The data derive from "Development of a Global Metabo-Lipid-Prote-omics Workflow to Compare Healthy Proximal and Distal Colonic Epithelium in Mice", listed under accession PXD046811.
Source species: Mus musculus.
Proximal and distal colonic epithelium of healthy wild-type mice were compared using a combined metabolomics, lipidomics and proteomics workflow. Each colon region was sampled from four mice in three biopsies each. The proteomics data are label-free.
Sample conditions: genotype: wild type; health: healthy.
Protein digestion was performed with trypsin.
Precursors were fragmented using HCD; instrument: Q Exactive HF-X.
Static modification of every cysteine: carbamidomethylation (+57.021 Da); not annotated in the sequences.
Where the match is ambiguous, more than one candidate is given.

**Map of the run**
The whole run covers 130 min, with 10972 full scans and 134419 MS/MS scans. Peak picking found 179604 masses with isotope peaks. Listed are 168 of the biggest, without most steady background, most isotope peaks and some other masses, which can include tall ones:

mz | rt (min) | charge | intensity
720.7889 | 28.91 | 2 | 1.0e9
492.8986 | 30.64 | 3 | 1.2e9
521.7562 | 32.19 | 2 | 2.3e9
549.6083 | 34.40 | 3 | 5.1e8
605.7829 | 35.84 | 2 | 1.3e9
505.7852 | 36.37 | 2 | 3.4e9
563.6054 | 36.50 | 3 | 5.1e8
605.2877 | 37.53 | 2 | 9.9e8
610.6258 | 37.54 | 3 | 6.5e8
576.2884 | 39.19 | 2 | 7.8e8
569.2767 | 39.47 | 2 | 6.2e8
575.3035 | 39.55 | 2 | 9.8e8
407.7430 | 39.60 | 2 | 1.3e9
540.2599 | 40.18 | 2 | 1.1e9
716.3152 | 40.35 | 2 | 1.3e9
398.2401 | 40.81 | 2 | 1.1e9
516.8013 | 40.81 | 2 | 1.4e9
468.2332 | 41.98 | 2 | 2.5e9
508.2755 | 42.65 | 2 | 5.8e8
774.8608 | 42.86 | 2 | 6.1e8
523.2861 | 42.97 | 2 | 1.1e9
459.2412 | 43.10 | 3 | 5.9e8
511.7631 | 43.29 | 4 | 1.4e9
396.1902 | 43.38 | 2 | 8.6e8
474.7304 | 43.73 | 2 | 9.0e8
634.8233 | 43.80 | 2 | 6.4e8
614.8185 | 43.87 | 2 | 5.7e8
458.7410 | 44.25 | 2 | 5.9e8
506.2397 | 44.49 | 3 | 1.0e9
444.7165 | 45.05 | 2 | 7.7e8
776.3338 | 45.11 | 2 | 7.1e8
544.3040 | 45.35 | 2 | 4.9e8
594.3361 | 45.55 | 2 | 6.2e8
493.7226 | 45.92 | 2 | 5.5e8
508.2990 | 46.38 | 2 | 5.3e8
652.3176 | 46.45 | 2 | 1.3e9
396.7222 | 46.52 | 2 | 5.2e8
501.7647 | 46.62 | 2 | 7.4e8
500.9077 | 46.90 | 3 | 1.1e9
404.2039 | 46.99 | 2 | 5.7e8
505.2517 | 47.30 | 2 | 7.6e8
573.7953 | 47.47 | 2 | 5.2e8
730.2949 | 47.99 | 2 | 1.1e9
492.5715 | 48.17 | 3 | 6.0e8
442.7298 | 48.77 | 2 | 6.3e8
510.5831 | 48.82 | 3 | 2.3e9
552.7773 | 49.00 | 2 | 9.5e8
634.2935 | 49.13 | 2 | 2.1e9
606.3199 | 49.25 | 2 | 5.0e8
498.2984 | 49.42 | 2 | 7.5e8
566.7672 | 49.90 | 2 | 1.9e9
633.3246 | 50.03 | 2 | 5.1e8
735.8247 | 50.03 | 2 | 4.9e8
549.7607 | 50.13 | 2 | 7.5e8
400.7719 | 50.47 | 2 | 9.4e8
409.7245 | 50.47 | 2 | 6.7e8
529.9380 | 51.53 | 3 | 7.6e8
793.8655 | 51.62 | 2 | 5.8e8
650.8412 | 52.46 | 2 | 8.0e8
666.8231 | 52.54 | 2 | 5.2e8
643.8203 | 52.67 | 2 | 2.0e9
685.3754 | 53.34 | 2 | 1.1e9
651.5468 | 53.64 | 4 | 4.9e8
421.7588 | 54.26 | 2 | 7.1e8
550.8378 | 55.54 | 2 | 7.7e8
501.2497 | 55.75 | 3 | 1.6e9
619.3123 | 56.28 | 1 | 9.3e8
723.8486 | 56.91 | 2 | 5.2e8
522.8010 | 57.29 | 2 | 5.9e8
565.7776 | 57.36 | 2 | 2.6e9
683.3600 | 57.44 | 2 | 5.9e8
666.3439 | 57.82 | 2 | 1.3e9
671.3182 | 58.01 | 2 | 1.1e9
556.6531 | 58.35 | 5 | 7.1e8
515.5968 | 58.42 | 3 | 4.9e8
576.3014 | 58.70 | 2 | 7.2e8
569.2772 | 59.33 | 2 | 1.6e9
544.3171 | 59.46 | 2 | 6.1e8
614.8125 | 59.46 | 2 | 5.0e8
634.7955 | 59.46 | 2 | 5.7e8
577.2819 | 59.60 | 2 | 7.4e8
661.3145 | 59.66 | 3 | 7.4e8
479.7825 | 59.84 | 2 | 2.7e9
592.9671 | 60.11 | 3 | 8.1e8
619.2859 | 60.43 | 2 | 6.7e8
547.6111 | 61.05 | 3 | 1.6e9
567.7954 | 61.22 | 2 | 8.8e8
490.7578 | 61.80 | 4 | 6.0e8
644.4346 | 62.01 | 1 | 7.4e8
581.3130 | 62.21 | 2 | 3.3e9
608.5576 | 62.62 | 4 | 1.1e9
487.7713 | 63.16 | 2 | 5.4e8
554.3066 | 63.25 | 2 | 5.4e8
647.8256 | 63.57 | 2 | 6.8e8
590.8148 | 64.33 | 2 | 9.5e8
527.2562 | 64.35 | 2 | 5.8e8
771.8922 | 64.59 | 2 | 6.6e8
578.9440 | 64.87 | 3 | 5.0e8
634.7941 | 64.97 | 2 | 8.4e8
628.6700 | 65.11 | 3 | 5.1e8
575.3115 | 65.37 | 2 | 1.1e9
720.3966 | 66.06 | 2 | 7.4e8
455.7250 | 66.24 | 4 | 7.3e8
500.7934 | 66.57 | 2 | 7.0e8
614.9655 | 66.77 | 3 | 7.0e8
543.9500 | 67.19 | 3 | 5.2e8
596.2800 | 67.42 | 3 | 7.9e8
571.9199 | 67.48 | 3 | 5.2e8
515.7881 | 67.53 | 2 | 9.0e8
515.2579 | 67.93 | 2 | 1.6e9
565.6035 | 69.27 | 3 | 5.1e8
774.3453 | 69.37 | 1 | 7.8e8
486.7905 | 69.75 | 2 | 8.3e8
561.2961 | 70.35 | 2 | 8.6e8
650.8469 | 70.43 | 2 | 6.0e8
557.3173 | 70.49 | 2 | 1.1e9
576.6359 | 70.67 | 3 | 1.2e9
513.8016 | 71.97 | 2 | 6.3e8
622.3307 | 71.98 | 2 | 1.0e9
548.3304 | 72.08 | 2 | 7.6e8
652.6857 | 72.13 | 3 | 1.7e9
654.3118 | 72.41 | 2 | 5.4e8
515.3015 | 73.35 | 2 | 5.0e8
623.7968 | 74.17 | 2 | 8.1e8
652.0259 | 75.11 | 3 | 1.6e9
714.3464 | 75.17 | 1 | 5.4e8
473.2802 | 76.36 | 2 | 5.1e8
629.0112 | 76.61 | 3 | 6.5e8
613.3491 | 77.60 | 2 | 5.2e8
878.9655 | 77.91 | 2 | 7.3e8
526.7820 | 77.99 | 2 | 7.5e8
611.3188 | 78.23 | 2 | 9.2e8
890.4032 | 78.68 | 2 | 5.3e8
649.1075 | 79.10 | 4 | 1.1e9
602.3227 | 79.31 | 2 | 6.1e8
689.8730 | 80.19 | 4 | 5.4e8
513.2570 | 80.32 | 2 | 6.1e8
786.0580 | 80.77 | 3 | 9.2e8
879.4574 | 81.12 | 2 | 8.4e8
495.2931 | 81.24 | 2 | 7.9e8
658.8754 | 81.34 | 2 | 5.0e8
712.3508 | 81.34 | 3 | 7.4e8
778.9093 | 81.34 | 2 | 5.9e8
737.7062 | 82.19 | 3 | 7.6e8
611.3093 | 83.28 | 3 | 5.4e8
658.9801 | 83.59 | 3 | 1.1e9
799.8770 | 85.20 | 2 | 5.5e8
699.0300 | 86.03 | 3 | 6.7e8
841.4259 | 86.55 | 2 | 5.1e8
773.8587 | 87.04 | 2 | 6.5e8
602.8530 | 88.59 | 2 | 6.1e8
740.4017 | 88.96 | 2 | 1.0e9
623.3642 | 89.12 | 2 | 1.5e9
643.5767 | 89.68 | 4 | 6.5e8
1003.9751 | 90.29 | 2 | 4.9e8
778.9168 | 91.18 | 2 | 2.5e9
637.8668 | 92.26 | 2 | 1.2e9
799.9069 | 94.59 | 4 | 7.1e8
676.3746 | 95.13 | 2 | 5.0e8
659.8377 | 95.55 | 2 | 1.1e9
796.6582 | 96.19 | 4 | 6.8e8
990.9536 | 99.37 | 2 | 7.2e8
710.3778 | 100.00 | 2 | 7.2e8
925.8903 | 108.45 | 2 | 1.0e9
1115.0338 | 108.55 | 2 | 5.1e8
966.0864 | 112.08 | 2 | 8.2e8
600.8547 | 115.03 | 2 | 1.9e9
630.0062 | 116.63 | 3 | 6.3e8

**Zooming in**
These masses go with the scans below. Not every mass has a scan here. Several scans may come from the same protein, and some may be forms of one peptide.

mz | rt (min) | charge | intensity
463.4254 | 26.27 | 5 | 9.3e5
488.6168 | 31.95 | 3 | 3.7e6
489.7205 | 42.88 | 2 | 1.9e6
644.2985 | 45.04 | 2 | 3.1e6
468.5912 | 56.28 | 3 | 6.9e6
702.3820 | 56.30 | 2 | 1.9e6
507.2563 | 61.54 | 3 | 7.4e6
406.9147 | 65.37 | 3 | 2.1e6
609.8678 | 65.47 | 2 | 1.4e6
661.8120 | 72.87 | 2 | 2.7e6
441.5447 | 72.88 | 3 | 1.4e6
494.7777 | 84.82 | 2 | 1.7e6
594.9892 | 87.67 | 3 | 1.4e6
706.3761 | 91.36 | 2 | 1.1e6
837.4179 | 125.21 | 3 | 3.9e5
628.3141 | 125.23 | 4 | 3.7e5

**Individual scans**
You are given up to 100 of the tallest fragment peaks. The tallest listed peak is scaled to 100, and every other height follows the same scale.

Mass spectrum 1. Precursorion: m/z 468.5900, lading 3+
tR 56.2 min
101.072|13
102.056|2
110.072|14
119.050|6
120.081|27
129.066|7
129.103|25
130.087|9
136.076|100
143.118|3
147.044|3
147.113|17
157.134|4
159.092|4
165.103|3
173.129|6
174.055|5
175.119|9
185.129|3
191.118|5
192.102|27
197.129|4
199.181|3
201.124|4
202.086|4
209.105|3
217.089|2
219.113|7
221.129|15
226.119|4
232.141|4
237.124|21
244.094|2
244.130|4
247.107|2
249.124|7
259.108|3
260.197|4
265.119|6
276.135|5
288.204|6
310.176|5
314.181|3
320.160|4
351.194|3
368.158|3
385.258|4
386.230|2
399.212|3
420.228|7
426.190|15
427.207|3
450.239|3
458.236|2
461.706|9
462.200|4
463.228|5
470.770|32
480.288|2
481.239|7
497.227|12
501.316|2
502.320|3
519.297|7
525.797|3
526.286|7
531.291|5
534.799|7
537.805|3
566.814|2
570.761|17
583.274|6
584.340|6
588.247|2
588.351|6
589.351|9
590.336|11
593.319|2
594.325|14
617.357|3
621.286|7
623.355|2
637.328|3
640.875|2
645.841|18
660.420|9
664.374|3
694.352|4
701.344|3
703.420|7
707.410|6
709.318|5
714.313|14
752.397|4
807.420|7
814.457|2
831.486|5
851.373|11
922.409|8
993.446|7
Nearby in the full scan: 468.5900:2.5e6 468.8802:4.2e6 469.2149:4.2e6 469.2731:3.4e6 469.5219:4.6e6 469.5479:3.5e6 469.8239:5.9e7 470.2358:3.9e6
First choice: ISEDKQLAVCLK
ID confidence: highly likely
Fragment annotation:
101.072 Q immonium
102.056 E immonium
129.103 y1-H2O
130.087 y1-NH3
147.113 y1
173.129 a2
201.124 b2
260.197 y2
399.212 b7-NH3++
420.228 y3
480.288 y8++
519.297 y4
537.805 y9++
590.336 y5
593.319 y10-H2O++
637.328 y11-NH3++
645.841 y11++
701.344 b6
703.420 y6
814.457 y7-NH3
831.486 y7
Looks chimeric with: YTFAAHMDGTYK (3+), giving b2 265.119, y2 310.176, y5 583.274, y6 714.313, y7 851.373, y8 922.409, y9 993.446

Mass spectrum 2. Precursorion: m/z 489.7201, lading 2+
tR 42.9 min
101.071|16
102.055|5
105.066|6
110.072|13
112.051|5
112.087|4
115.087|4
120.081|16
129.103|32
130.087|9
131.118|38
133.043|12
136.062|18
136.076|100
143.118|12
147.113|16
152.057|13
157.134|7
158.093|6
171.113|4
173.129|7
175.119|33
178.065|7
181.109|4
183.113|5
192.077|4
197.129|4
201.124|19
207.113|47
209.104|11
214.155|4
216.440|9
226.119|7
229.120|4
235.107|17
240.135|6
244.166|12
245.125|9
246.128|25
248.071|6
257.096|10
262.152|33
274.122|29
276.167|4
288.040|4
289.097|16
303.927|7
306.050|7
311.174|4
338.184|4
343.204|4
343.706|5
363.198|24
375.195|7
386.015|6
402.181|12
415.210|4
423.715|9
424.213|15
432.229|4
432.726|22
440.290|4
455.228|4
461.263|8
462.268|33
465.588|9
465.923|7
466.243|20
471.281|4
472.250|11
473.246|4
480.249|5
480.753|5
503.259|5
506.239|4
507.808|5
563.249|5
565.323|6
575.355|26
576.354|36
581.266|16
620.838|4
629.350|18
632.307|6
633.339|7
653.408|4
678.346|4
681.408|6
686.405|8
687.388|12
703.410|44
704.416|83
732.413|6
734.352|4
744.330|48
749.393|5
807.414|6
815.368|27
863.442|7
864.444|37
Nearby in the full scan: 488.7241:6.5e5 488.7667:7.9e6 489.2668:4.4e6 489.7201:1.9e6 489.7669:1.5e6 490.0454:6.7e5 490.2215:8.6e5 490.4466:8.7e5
First choice: YAYDQYR
ID confidence: almost certain
Fragment annotation:
101.071 Q immonium
112.087 R-NH3 immonium
136.076 Y immonium
158.093 y1-NH3
175.119 y1
207.113 a2
235.107 b2
338.184 y2
466.243 y3
563.249 y4-H2O
581.266 y4
744.330 y5
815.368 y6
Looks chimeric with: ICQIVSTR (2+), giving b2 274.122, y2 276.167, y3 363.198, b3 402.181, y4 462.268, y5 575.355, y6 703.410, y7 863.442

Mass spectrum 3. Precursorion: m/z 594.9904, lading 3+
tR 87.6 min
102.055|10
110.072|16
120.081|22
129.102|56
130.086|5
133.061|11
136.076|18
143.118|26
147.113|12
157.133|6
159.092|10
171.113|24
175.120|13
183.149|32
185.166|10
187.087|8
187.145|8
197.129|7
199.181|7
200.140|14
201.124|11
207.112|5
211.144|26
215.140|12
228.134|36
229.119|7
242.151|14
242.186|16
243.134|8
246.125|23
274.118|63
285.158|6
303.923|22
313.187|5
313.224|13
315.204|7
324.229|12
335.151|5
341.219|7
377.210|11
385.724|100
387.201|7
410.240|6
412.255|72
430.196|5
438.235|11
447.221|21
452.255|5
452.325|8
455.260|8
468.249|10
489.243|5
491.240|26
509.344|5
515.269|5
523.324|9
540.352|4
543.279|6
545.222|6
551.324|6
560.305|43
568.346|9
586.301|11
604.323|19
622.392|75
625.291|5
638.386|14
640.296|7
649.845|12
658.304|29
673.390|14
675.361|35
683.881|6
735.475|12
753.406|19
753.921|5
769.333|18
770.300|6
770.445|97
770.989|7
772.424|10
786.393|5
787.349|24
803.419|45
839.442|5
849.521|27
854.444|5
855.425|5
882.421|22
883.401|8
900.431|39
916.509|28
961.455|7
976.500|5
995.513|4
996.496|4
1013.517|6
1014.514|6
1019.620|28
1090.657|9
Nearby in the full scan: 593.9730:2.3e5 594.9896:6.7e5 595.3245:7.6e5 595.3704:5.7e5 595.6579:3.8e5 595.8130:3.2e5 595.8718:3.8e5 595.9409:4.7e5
First choice: ELKDN(+0.98)GELLPILKGEN
ID confidence: highly likely
Fragment annotation:
102.055 a1
133.061 y1
215.140 a2
243.134 b2
324.229 internal LLP
377.210 y7-NH3++
385.724 y7++
430.196 y4-NH3
447.221 y4
452.325 internal PILK
468.249 b4-H2O
509.344 internal PILKG
543.279 y5-NH3
560.305 y5
638.386 internal PILKGE
640.296 b6-H2O
658.304 b6
673.390 y6
769.333 b7-H2O
770.445 y7
787.349 b7
882.421 b8-H2O
883.401 b8-NH3
900.431 b8
995.513 b9-H2O
996.496 b9-NH3
1013.517 b9
1014.514 b9 iso1

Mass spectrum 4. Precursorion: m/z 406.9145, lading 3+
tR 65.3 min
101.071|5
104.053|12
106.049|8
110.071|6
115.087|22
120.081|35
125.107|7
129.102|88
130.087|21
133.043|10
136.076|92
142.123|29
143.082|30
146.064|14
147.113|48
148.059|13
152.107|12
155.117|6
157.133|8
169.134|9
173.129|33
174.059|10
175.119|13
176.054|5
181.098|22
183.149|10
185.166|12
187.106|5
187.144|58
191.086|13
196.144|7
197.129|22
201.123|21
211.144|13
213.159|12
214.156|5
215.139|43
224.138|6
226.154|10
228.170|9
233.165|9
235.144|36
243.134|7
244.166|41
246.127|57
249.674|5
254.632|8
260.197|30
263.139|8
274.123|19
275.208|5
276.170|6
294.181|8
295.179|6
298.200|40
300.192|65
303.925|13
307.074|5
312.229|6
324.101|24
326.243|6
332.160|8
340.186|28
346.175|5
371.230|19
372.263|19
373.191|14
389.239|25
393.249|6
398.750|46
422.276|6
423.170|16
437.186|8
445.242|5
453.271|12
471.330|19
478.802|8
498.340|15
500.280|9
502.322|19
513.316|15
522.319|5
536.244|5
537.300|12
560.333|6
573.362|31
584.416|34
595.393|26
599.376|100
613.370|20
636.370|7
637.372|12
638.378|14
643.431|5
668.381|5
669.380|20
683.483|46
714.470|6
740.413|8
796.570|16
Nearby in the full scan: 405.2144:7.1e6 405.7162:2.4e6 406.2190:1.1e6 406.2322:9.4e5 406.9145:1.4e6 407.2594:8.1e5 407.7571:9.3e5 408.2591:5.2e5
First choice: VYCIVLVKPK
ID confidence: almost certain
Fragment annotation:
129.102 y1-H2O
130.087 y1-NH3
133.043 C(cam) immonium
136.076 Y immonium
147.113 y1
226.154 y2-H2O
235.144 a2
244.166 y2
263.139 b2
312.229 internal VLV
326.243 internal IVL
372.263 y3
373.191 internal CIV
423.170 b3
437.186 internal YCI
471.330 y4
478.802 y8++
560.333 y9++
584.416 y5
683.483 y6
796.570 y7

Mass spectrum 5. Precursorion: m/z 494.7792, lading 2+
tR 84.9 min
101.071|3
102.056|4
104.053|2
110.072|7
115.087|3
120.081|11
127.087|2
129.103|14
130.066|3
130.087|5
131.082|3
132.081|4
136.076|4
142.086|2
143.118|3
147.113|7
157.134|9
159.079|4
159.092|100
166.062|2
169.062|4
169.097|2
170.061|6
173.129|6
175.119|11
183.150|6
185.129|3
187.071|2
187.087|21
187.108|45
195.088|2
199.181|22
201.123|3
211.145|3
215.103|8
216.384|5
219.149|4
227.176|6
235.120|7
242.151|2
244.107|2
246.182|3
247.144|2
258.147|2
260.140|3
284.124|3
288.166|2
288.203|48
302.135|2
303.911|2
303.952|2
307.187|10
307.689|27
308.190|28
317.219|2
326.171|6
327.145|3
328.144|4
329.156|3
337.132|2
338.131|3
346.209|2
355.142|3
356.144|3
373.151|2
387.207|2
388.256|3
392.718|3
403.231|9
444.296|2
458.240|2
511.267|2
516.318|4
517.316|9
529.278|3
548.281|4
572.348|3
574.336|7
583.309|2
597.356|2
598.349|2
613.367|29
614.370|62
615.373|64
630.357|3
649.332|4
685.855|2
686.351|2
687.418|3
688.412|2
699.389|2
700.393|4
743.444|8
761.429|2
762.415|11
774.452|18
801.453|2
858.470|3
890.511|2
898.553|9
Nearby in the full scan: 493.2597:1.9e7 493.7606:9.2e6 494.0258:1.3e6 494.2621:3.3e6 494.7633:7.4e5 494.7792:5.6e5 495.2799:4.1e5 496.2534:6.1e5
First choice: DVSLWAAVK
ID confidence: almost certain
Fragment annotation:
129.103 y1-H2O
130.087 y1-NH3
147.113 y1
159.092 W immonium
187.108 a2
215.103 b2
242.151 internal AAV
246.182 y2
284.124 b3-H2O
302.135 b3
317.219 y3
388.256 y4
458.240 internal SLWA
574.336 y5
687.418 y6
774.452 y7
Looks chimeric with: EGWPLDIR (2+), giving y1 175.119, b2 187.071, y2 288.203, b3 373.151, y3 403.231, y4 516.318, y5 613.367

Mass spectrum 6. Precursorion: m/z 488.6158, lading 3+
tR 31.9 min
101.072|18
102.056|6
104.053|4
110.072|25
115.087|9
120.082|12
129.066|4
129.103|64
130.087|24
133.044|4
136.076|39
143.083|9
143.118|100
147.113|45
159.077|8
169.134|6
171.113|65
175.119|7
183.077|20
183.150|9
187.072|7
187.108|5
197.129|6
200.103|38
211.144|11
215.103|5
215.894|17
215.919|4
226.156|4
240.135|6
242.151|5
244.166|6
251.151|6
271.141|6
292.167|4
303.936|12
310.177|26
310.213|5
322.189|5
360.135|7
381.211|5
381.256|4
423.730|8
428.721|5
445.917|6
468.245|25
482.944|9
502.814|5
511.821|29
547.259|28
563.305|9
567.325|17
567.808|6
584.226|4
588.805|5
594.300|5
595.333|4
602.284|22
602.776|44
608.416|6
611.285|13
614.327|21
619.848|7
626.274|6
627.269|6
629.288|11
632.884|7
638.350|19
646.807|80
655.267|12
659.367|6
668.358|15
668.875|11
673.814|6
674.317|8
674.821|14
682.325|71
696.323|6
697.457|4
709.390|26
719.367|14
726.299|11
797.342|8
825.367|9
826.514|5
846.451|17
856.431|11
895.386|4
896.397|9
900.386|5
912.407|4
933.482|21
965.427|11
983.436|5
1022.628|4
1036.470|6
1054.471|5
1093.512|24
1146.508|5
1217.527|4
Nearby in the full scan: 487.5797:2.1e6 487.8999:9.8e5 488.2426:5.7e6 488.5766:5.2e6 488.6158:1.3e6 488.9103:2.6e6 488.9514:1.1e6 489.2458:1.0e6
First choice: KPLVAVHSNVSGQK
ID confidence: highly likely
Fragment annotation:
101.072 Q immonium
110.072 H immonium
129.103 y1-H2O
130.087 y1-NH3
147.113 y1
211.144 b4-NH3++
226.156 b2
428.721 y8++
445.917 y13+++
482.944 parent-NH3+++
563.305 y11++
595.333 b12++
608.416 b6
614.327 y6-H2O
619.848 y12++
659.367 b13++
719.367 y7
856.431 y8
Looks chimeric with: VAAQCSHAAVSAYK (3+), giving b2 171.113, b3 242.151, y2 310.177, y3 381.211, y4 468.245, y6 638.350, y7 709.390, b8 825.367, y8 846.451, y9 933.482, y10 1093.512

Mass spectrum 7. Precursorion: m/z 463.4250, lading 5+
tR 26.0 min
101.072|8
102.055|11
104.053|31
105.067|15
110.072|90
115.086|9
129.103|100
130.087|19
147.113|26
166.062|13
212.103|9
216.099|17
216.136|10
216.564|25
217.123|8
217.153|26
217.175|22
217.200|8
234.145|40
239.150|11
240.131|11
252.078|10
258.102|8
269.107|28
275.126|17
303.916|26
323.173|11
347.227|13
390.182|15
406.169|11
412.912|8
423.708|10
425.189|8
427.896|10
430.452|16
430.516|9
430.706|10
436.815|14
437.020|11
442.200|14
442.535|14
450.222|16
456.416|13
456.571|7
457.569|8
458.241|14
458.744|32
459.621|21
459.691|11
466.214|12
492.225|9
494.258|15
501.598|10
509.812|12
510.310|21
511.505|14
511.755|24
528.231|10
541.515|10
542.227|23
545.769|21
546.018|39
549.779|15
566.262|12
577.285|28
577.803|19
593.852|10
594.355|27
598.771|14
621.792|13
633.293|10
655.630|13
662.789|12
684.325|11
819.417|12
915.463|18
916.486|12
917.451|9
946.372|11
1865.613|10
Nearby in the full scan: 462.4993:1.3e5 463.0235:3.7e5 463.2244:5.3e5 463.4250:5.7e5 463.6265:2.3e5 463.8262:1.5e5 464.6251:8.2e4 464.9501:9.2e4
First choice: MHHHEHHHLQAPNKDDISK as its M+2 isotope
ID confidence: almost certain
Fragment annotation:
101.072 Q immonium
102.055 E immonium
104.053 M immonium
110.072 H immonium
129.103 y1-H2O
130.087 y1-NH3
147.113 y1
216.136 y2-H2O
234.145 y2
269.107 b2
347.227 y3
406.169 b3
436.815 y18^5
442.200 b10+++
442.535 b10+++ iso1
450.222 y8-NH3++
458.744 y8++
459.621 parent-NH3^5
494.258 y9++
501.598 y13+++
542.227 b8++
549.779 y10-NH3++
577.285 y5
598.771 b9++
655.630 b16+++
662.789 b10++
819.417 y7
916.486 y8
946.372 b7

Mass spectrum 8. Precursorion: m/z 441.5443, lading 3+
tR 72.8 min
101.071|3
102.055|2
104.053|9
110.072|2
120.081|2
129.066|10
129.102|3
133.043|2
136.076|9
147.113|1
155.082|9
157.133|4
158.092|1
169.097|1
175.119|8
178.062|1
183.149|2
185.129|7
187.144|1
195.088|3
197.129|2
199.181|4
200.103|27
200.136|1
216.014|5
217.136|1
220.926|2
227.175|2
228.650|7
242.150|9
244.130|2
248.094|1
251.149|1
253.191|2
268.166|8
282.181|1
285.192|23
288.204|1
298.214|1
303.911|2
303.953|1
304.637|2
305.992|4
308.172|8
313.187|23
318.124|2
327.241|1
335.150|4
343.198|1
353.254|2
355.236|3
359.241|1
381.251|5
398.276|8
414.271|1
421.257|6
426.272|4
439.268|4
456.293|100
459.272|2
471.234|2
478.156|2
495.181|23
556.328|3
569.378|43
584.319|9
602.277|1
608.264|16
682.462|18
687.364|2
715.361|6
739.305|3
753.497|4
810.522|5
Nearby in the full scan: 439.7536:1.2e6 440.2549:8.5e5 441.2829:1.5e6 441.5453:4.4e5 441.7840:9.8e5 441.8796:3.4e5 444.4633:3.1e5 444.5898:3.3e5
First choice: GHLLYMLCCR
ID confidence: almost certain
Fragment annotation:
104.053 M immonium
110.072 H immonium
133.043 C(cam) immonium
136.076 Y immonium
158.092 y1-NH3
175.119 y1
195.088 b2
248.094 y3++
304.637 y4++
308.172 b3
318.124 y2-NH3
335.150 y2
421.257 b4
478.156 y3-NH3
495.181 y3
556.328 a5
584.319 b5
608.264 y4
687.364 a6
715.361 b6
739.305 y5
Looks chimeric with: AGALLPAIR (2+), giving b2 129.066, b3 200.103, y2 288.204, b4 313.187, y3 359.241, b5 426.272, y4 456.293, y5 569.378, y6 682.462, y7 753.497, y8 810.522

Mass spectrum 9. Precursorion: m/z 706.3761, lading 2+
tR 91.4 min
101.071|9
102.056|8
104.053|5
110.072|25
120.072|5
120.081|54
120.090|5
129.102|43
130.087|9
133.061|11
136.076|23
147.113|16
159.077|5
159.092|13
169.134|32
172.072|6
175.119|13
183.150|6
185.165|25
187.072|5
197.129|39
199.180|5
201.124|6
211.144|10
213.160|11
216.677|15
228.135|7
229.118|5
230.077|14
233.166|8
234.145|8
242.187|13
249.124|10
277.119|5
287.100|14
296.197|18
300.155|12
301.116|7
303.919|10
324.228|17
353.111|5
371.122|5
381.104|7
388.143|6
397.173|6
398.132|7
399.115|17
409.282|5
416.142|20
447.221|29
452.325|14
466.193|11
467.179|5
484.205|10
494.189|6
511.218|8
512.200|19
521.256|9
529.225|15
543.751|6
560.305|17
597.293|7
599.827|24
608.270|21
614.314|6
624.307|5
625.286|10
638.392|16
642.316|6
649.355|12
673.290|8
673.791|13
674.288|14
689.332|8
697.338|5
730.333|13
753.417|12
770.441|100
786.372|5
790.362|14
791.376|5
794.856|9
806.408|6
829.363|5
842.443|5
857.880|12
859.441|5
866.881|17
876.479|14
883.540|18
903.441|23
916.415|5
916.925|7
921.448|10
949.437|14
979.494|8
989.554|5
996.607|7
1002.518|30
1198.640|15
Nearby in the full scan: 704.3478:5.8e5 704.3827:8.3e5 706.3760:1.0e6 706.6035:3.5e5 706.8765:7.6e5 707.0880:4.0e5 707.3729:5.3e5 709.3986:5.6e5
Compared with scan 3, the neutral mass is about 371.21 Da lighter. Recurring here: scan 3's y1, y4, y5 and y7. Moved by the same mass: that scan's b6 to 287.100 (b3 here), b7 to 416.142 (b4 here), b8 to 529.225 (b5 here), b9 to 642.316 (b6 here).
First choice: DNGELLPILKGEN
ID confidence: almost certain
Fragment annotation:
102.056 E immonium
133.061 y1
230.077 b2
287.100 b3
300.155 internal GEL
301.116 y3-H2O
324.228 internal LLP
398.132 b4-H2O
399.115 b4-NH3
416.142 b4
447.221 y4
452.325 internal PILK
511.218 b5-H2O
512.200 b5-NH3
529.225 b5
560.305 y5
614.314 a6
624.307 b6-H2O
625.286 b6-NH3
638.392 internal PILKGE
642.316 b6
753.417 y7-NH3
770.441 y7
996.607 y9

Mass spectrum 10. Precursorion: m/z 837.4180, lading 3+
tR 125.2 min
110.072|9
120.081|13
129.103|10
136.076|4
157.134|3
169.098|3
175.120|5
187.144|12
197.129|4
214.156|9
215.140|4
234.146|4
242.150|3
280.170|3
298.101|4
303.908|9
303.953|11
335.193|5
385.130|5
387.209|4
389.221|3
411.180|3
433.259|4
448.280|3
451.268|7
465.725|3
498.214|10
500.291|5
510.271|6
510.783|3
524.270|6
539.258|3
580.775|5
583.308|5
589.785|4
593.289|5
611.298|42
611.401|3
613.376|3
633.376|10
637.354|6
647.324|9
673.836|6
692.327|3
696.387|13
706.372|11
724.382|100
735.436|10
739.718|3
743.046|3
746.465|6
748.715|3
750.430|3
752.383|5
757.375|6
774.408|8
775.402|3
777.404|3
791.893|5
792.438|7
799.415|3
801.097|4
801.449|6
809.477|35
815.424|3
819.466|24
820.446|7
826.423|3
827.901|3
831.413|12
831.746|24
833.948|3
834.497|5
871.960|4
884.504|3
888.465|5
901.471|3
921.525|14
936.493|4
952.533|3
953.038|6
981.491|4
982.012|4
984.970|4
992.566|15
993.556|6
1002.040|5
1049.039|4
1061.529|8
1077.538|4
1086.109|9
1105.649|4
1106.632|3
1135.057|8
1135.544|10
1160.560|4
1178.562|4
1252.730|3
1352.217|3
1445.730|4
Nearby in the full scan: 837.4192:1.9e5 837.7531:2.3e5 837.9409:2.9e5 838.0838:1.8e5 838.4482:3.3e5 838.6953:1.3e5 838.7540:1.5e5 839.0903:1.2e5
First choice: QLFCWLDKWVDLTMDDIRR
ID confidence: highly likely
Fragment annotation:
120.081 F immonium
175.120 y1
214.156 a2
242.150 b2
280.170 y4++
389.221 b3
510.271 y8++
774.408 y12++
831.413 parent-H2O+++
831.746 parent-NH3+++
888.465 y14++
981.491 y15++
1061.529 y16++
1135.057 y17++

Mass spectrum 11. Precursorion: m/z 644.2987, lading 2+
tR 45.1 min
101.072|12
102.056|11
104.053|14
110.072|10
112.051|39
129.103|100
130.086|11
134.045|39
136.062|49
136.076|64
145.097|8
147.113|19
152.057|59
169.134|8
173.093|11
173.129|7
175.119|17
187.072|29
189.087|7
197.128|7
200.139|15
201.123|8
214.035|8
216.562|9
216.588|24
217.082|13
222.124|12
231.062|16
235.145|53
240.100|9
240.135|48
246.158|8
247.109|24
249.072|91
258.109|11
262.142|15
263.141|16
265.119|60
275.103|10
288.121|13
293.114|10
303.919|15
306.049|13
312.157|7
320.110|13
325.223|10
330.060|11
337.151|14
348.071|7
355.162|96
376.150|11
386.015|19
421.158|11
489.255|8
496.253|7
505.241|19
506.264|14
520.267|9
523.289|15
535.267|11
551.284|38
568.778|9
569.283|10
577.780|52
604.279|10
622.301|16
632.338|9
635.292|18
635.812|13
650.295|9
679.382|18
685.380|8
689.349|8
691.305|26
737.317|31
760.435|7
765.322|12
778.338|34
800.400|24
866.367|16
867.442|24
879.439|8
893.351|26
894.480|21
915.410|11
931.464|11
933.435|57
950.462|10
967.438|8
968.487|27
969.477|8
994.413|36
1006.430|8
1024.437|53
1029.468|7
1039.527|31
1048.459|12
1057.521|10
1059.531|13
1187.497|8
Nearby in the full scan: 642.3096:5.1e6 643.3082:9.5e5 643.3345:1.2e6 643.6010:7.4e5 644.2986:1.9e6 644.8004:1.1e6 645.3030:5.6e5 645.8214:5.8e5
First choice: (-17.03)-QKDPVKGMTADD
ID confidence: almost certain
Fragment annotation:
101.072 Q immonium
104.053 M immonium
134.045 y1
222.124 b2-H2O
231.062 y2-H2O
240.135 b2
249.072 y2
288.121 internal TAD
312.157 internal DPV
320.110 y3
325.223 internal PVK
337.151 b3-H2O
355.162 b3
421.158 y4
520.267 b10++
523.289 a5
551.284 b5
568.778 b11-H2O++
569.283 b11-H2O++ iso1
577.780 b11++
635.292 parent-H2O++
679.382 b6
737.317 y7
867.442 b8
933.435 y9
968.487 b9
1039.527 b10
1048.459 y10
Looks chimeric with: VYGTTDDLCSR (2+), giving y1 175.119, b2 263.141, y4 535.267, y5 650.295, y6 765.322, y7 866.367, y9 1024.437, y10 1187.497

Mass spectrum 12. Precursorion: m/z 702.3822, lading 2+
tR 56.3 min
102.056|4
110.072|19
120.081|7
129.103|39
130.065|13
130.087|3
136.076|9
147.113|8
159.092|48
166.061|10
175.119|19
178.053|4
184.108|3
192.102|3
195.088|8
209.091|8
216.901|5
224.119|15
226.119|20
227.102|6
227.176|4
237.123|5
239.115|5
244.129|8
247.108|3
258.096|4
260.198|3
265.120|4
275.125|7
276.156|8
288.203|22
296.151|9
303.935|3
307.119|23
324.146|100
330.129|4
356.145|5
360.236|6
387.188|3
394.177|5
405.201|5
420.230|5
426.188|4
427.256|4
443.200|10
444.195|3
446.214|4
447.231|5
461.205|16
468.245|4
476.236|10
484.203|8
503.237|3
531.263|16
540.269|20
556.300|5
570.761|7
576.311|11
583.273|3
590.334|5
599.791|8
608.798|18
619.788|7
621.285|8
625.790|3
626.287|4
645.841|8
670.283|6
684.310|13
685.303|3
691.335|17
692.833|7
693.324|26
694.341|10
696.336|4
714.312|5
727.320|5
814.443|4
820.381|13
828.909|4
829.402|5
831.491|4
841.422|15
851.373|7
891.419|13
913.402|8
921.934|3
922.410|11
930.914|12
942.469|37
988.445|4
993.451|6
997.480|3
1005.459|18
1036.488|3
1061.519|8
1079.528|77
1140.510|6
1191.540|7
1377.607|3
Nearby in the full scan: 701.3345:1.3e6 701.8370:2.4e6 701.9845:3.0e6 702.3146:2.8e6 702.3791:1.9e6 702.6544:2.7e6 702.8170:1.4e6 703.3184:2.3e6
The same neutral mass as scan 1, in a different charge state and at about the same time. Recurring here: scan 1's y1, y2, y3, y5 and y11++.
First choice: ISEDKQLAVCLK
ID confidence: highly likely
Fragment annotation:
102.056 E immonium
129.103 y1-H2O
130.087 y1-NH3
147.113 y1
260.198 y2
420.230 y3
590.334 y5
645.841 y11++
814.443 b7
Looks chimeric with: DKPEEQWWNAEDSEGKR (3+), giving y1 175.119, b2 244.129, y3 360.236, y5 576.311, y6 691.335, y7 820.381, y8 891.419, b7 913.402, y9 1005.459, y10 1191.540

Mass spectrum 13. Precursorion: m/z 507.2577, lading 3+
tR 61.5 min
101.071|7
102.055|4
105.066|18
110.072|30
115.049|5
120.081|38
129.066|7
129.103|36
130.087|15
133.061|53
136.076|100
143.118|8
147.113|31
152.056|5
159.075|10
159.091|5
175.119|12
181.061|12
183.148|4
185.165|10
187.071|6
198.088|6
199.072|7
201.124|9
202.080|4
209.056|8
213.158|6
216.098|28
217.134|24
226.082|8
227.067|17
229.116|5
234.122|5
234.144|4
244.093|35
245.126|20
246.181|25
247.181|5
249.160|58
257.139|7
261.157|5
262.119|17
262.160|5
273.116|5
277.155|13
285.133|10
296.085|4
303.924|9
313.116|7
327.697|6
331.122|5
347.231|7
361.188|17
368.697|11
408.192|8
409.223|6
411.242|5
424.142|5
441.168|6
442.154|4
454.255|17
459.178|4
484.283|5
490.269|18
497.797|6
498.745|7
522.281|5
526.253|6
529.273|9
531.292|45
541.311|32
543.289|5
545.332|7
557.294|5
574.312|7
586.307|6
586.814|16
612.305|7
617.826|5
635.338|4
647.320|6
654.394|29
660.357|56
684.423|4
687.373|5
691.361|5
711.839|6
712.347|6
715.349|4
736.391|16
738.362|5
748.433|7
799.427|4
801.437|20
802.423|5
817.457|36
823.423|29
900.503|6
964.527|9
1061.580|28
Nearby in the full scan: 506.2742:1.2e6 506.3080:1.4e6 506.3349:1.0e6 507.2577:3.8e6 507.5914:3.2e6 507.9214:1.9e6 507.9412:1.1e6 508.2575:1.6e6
First choice: DQSQPFYLGHTVK
ID confidence: almost certain
Fragment annotation:
101.071 Q immonium
110.072 H immonium
120.081 F immonium
129.103 y1-H2O
130.087 y1-NH3
136.076 Y immonium
147.113 y1
201.124 internal TV
216.098 a2
226.082 b2-H2O
227.067 b2-NH3
244.093 b2
246.181 y2
249.160 internal YL-CO
277.155 internal YL
313.116 b3-H2O
327.697 y6++
331.122 b3
347.231 y3
408.192 internal PFY
442.154 b4-NH3
484.283 y4
531.292 y9++
541.311 y5
586.814 y10-NH3++
654.394 y6
817.457 y7
964.527 y8
1061.580 y9

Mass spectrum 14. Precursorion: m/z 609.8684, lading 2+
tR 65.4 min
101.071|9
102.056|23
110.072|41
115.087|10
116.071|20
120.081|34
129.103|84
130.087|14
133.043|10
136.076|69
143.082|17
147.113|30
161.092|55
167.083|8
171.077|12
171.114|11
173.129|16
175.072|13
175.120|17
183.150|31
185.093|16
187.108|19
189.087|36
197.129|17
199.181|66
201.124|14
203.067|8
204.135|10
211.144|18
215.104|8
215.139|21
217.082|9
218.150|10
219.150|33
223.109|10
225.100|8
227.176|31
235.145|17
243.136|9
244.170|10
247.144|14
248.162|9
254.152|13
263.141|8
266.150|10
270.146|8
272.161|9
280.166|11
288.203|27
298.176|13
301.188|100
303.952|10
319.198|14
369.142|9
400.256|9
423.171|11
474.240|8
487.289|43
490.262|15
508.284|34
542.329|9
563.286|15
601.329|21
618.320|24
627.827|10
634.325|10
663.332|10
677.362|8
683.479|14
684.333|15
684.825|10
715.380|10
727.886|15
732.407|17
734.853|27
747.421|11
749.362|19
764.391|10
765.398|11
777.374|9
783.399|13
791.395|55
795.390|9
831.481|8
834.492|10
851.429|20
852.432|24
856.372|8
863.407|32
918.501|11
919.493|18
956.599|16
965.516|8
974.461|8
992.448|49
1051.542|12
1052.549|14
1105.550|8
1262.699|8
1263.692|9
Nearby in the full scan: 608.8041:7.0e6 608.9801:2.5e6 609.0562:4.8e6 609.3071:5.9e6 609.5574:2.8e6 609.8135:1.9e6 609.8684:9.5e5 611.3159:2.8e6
Same neutral mass as scan 4, at another charge and at about the same time. Recurring here: scan 4's b2, b3, y1, y2 and y6.
First choice: VYCIVLVKPK
ID confidence: highly likely
Fragment annotation:
129.103 y1-H2O
130.087 y1-NH3
133.043 C(cam) immonium
136.076 Y immonium
147.113 y1
235.145 a2
244.170 y2
263.141 b2
423.171 b3
683.479 y6
956.599 y8

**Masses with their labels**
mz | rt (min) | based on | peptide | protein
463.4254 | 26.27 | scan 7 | MHHHEHHHLQAPNKDDISK as its M+2 isotope | C1galt1c1
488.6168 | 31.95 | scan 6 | KPLVAVHSNVSGQK | Mcat
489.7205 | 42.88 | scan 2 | YAYDQYR | C1galt1c1
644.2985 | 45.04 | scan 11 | (-17.03)-QKDPVKGMTADD | Pitpna
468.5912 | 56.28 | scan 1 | ISEDKQLAVCLK | C1galt1c1
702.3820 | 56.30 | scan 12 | ISEDKQLAVCLK | C1galt1c1
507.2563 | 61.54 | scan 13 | DQSQPFYLGHTVK | C1galt1c1
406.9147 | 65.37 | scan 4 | VYCIVLVKPK | C1galt1c1
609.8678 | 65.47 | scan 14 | VYCIVLVKPK | C1galt1c1
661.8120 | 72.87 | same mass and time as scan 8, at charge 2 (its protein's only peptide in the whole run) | GHLLYMLCCR | Defa6 (or a close relative) (rests on one peptide)
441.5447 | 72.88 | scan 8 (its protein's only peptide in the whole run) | GHLLYMLCCR | Defa6 (or a close relative) (rests on one peptide)
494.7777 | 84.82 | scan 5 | DVSLWAAVK | C1galt1c1
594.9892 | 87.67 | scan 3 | ELKDN(+0.98)GELLPILKGEN | Glrx3
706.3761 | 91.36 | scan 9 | DNGELLPILKGEN | Glrx3
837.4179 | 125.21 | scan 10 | QLFCWLDKWVDLTMDDIRR | Pitpna
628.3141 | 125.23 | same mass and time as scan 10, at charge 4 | QLFCWLDKWVDLTMDDIRR | Pitpna

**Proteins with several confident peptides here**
- Scans 1, 2, 4, 5, 7, 12, 13 and 14: 6 peptides of C1GALT1-specific chaperone 1 (C1galt1c1, Q9JMG2). These scans cover residues 34-52, 67-85, 126-132, 160-172 and 215-226 of its 316 residues.
- Scans 3 and 9: 2 peptides of Glutaredoxin-3 (Glrx3, Q9CQM9). These scans cover residues 322-337 of its 337 residues.
- Scans 10 and 11: 2 peptides of Phosphatidylinositol transfer protein alpha isoform (Pitpna, P53810). These scans cover residues 228-246 and 260-271 of its 271 residues.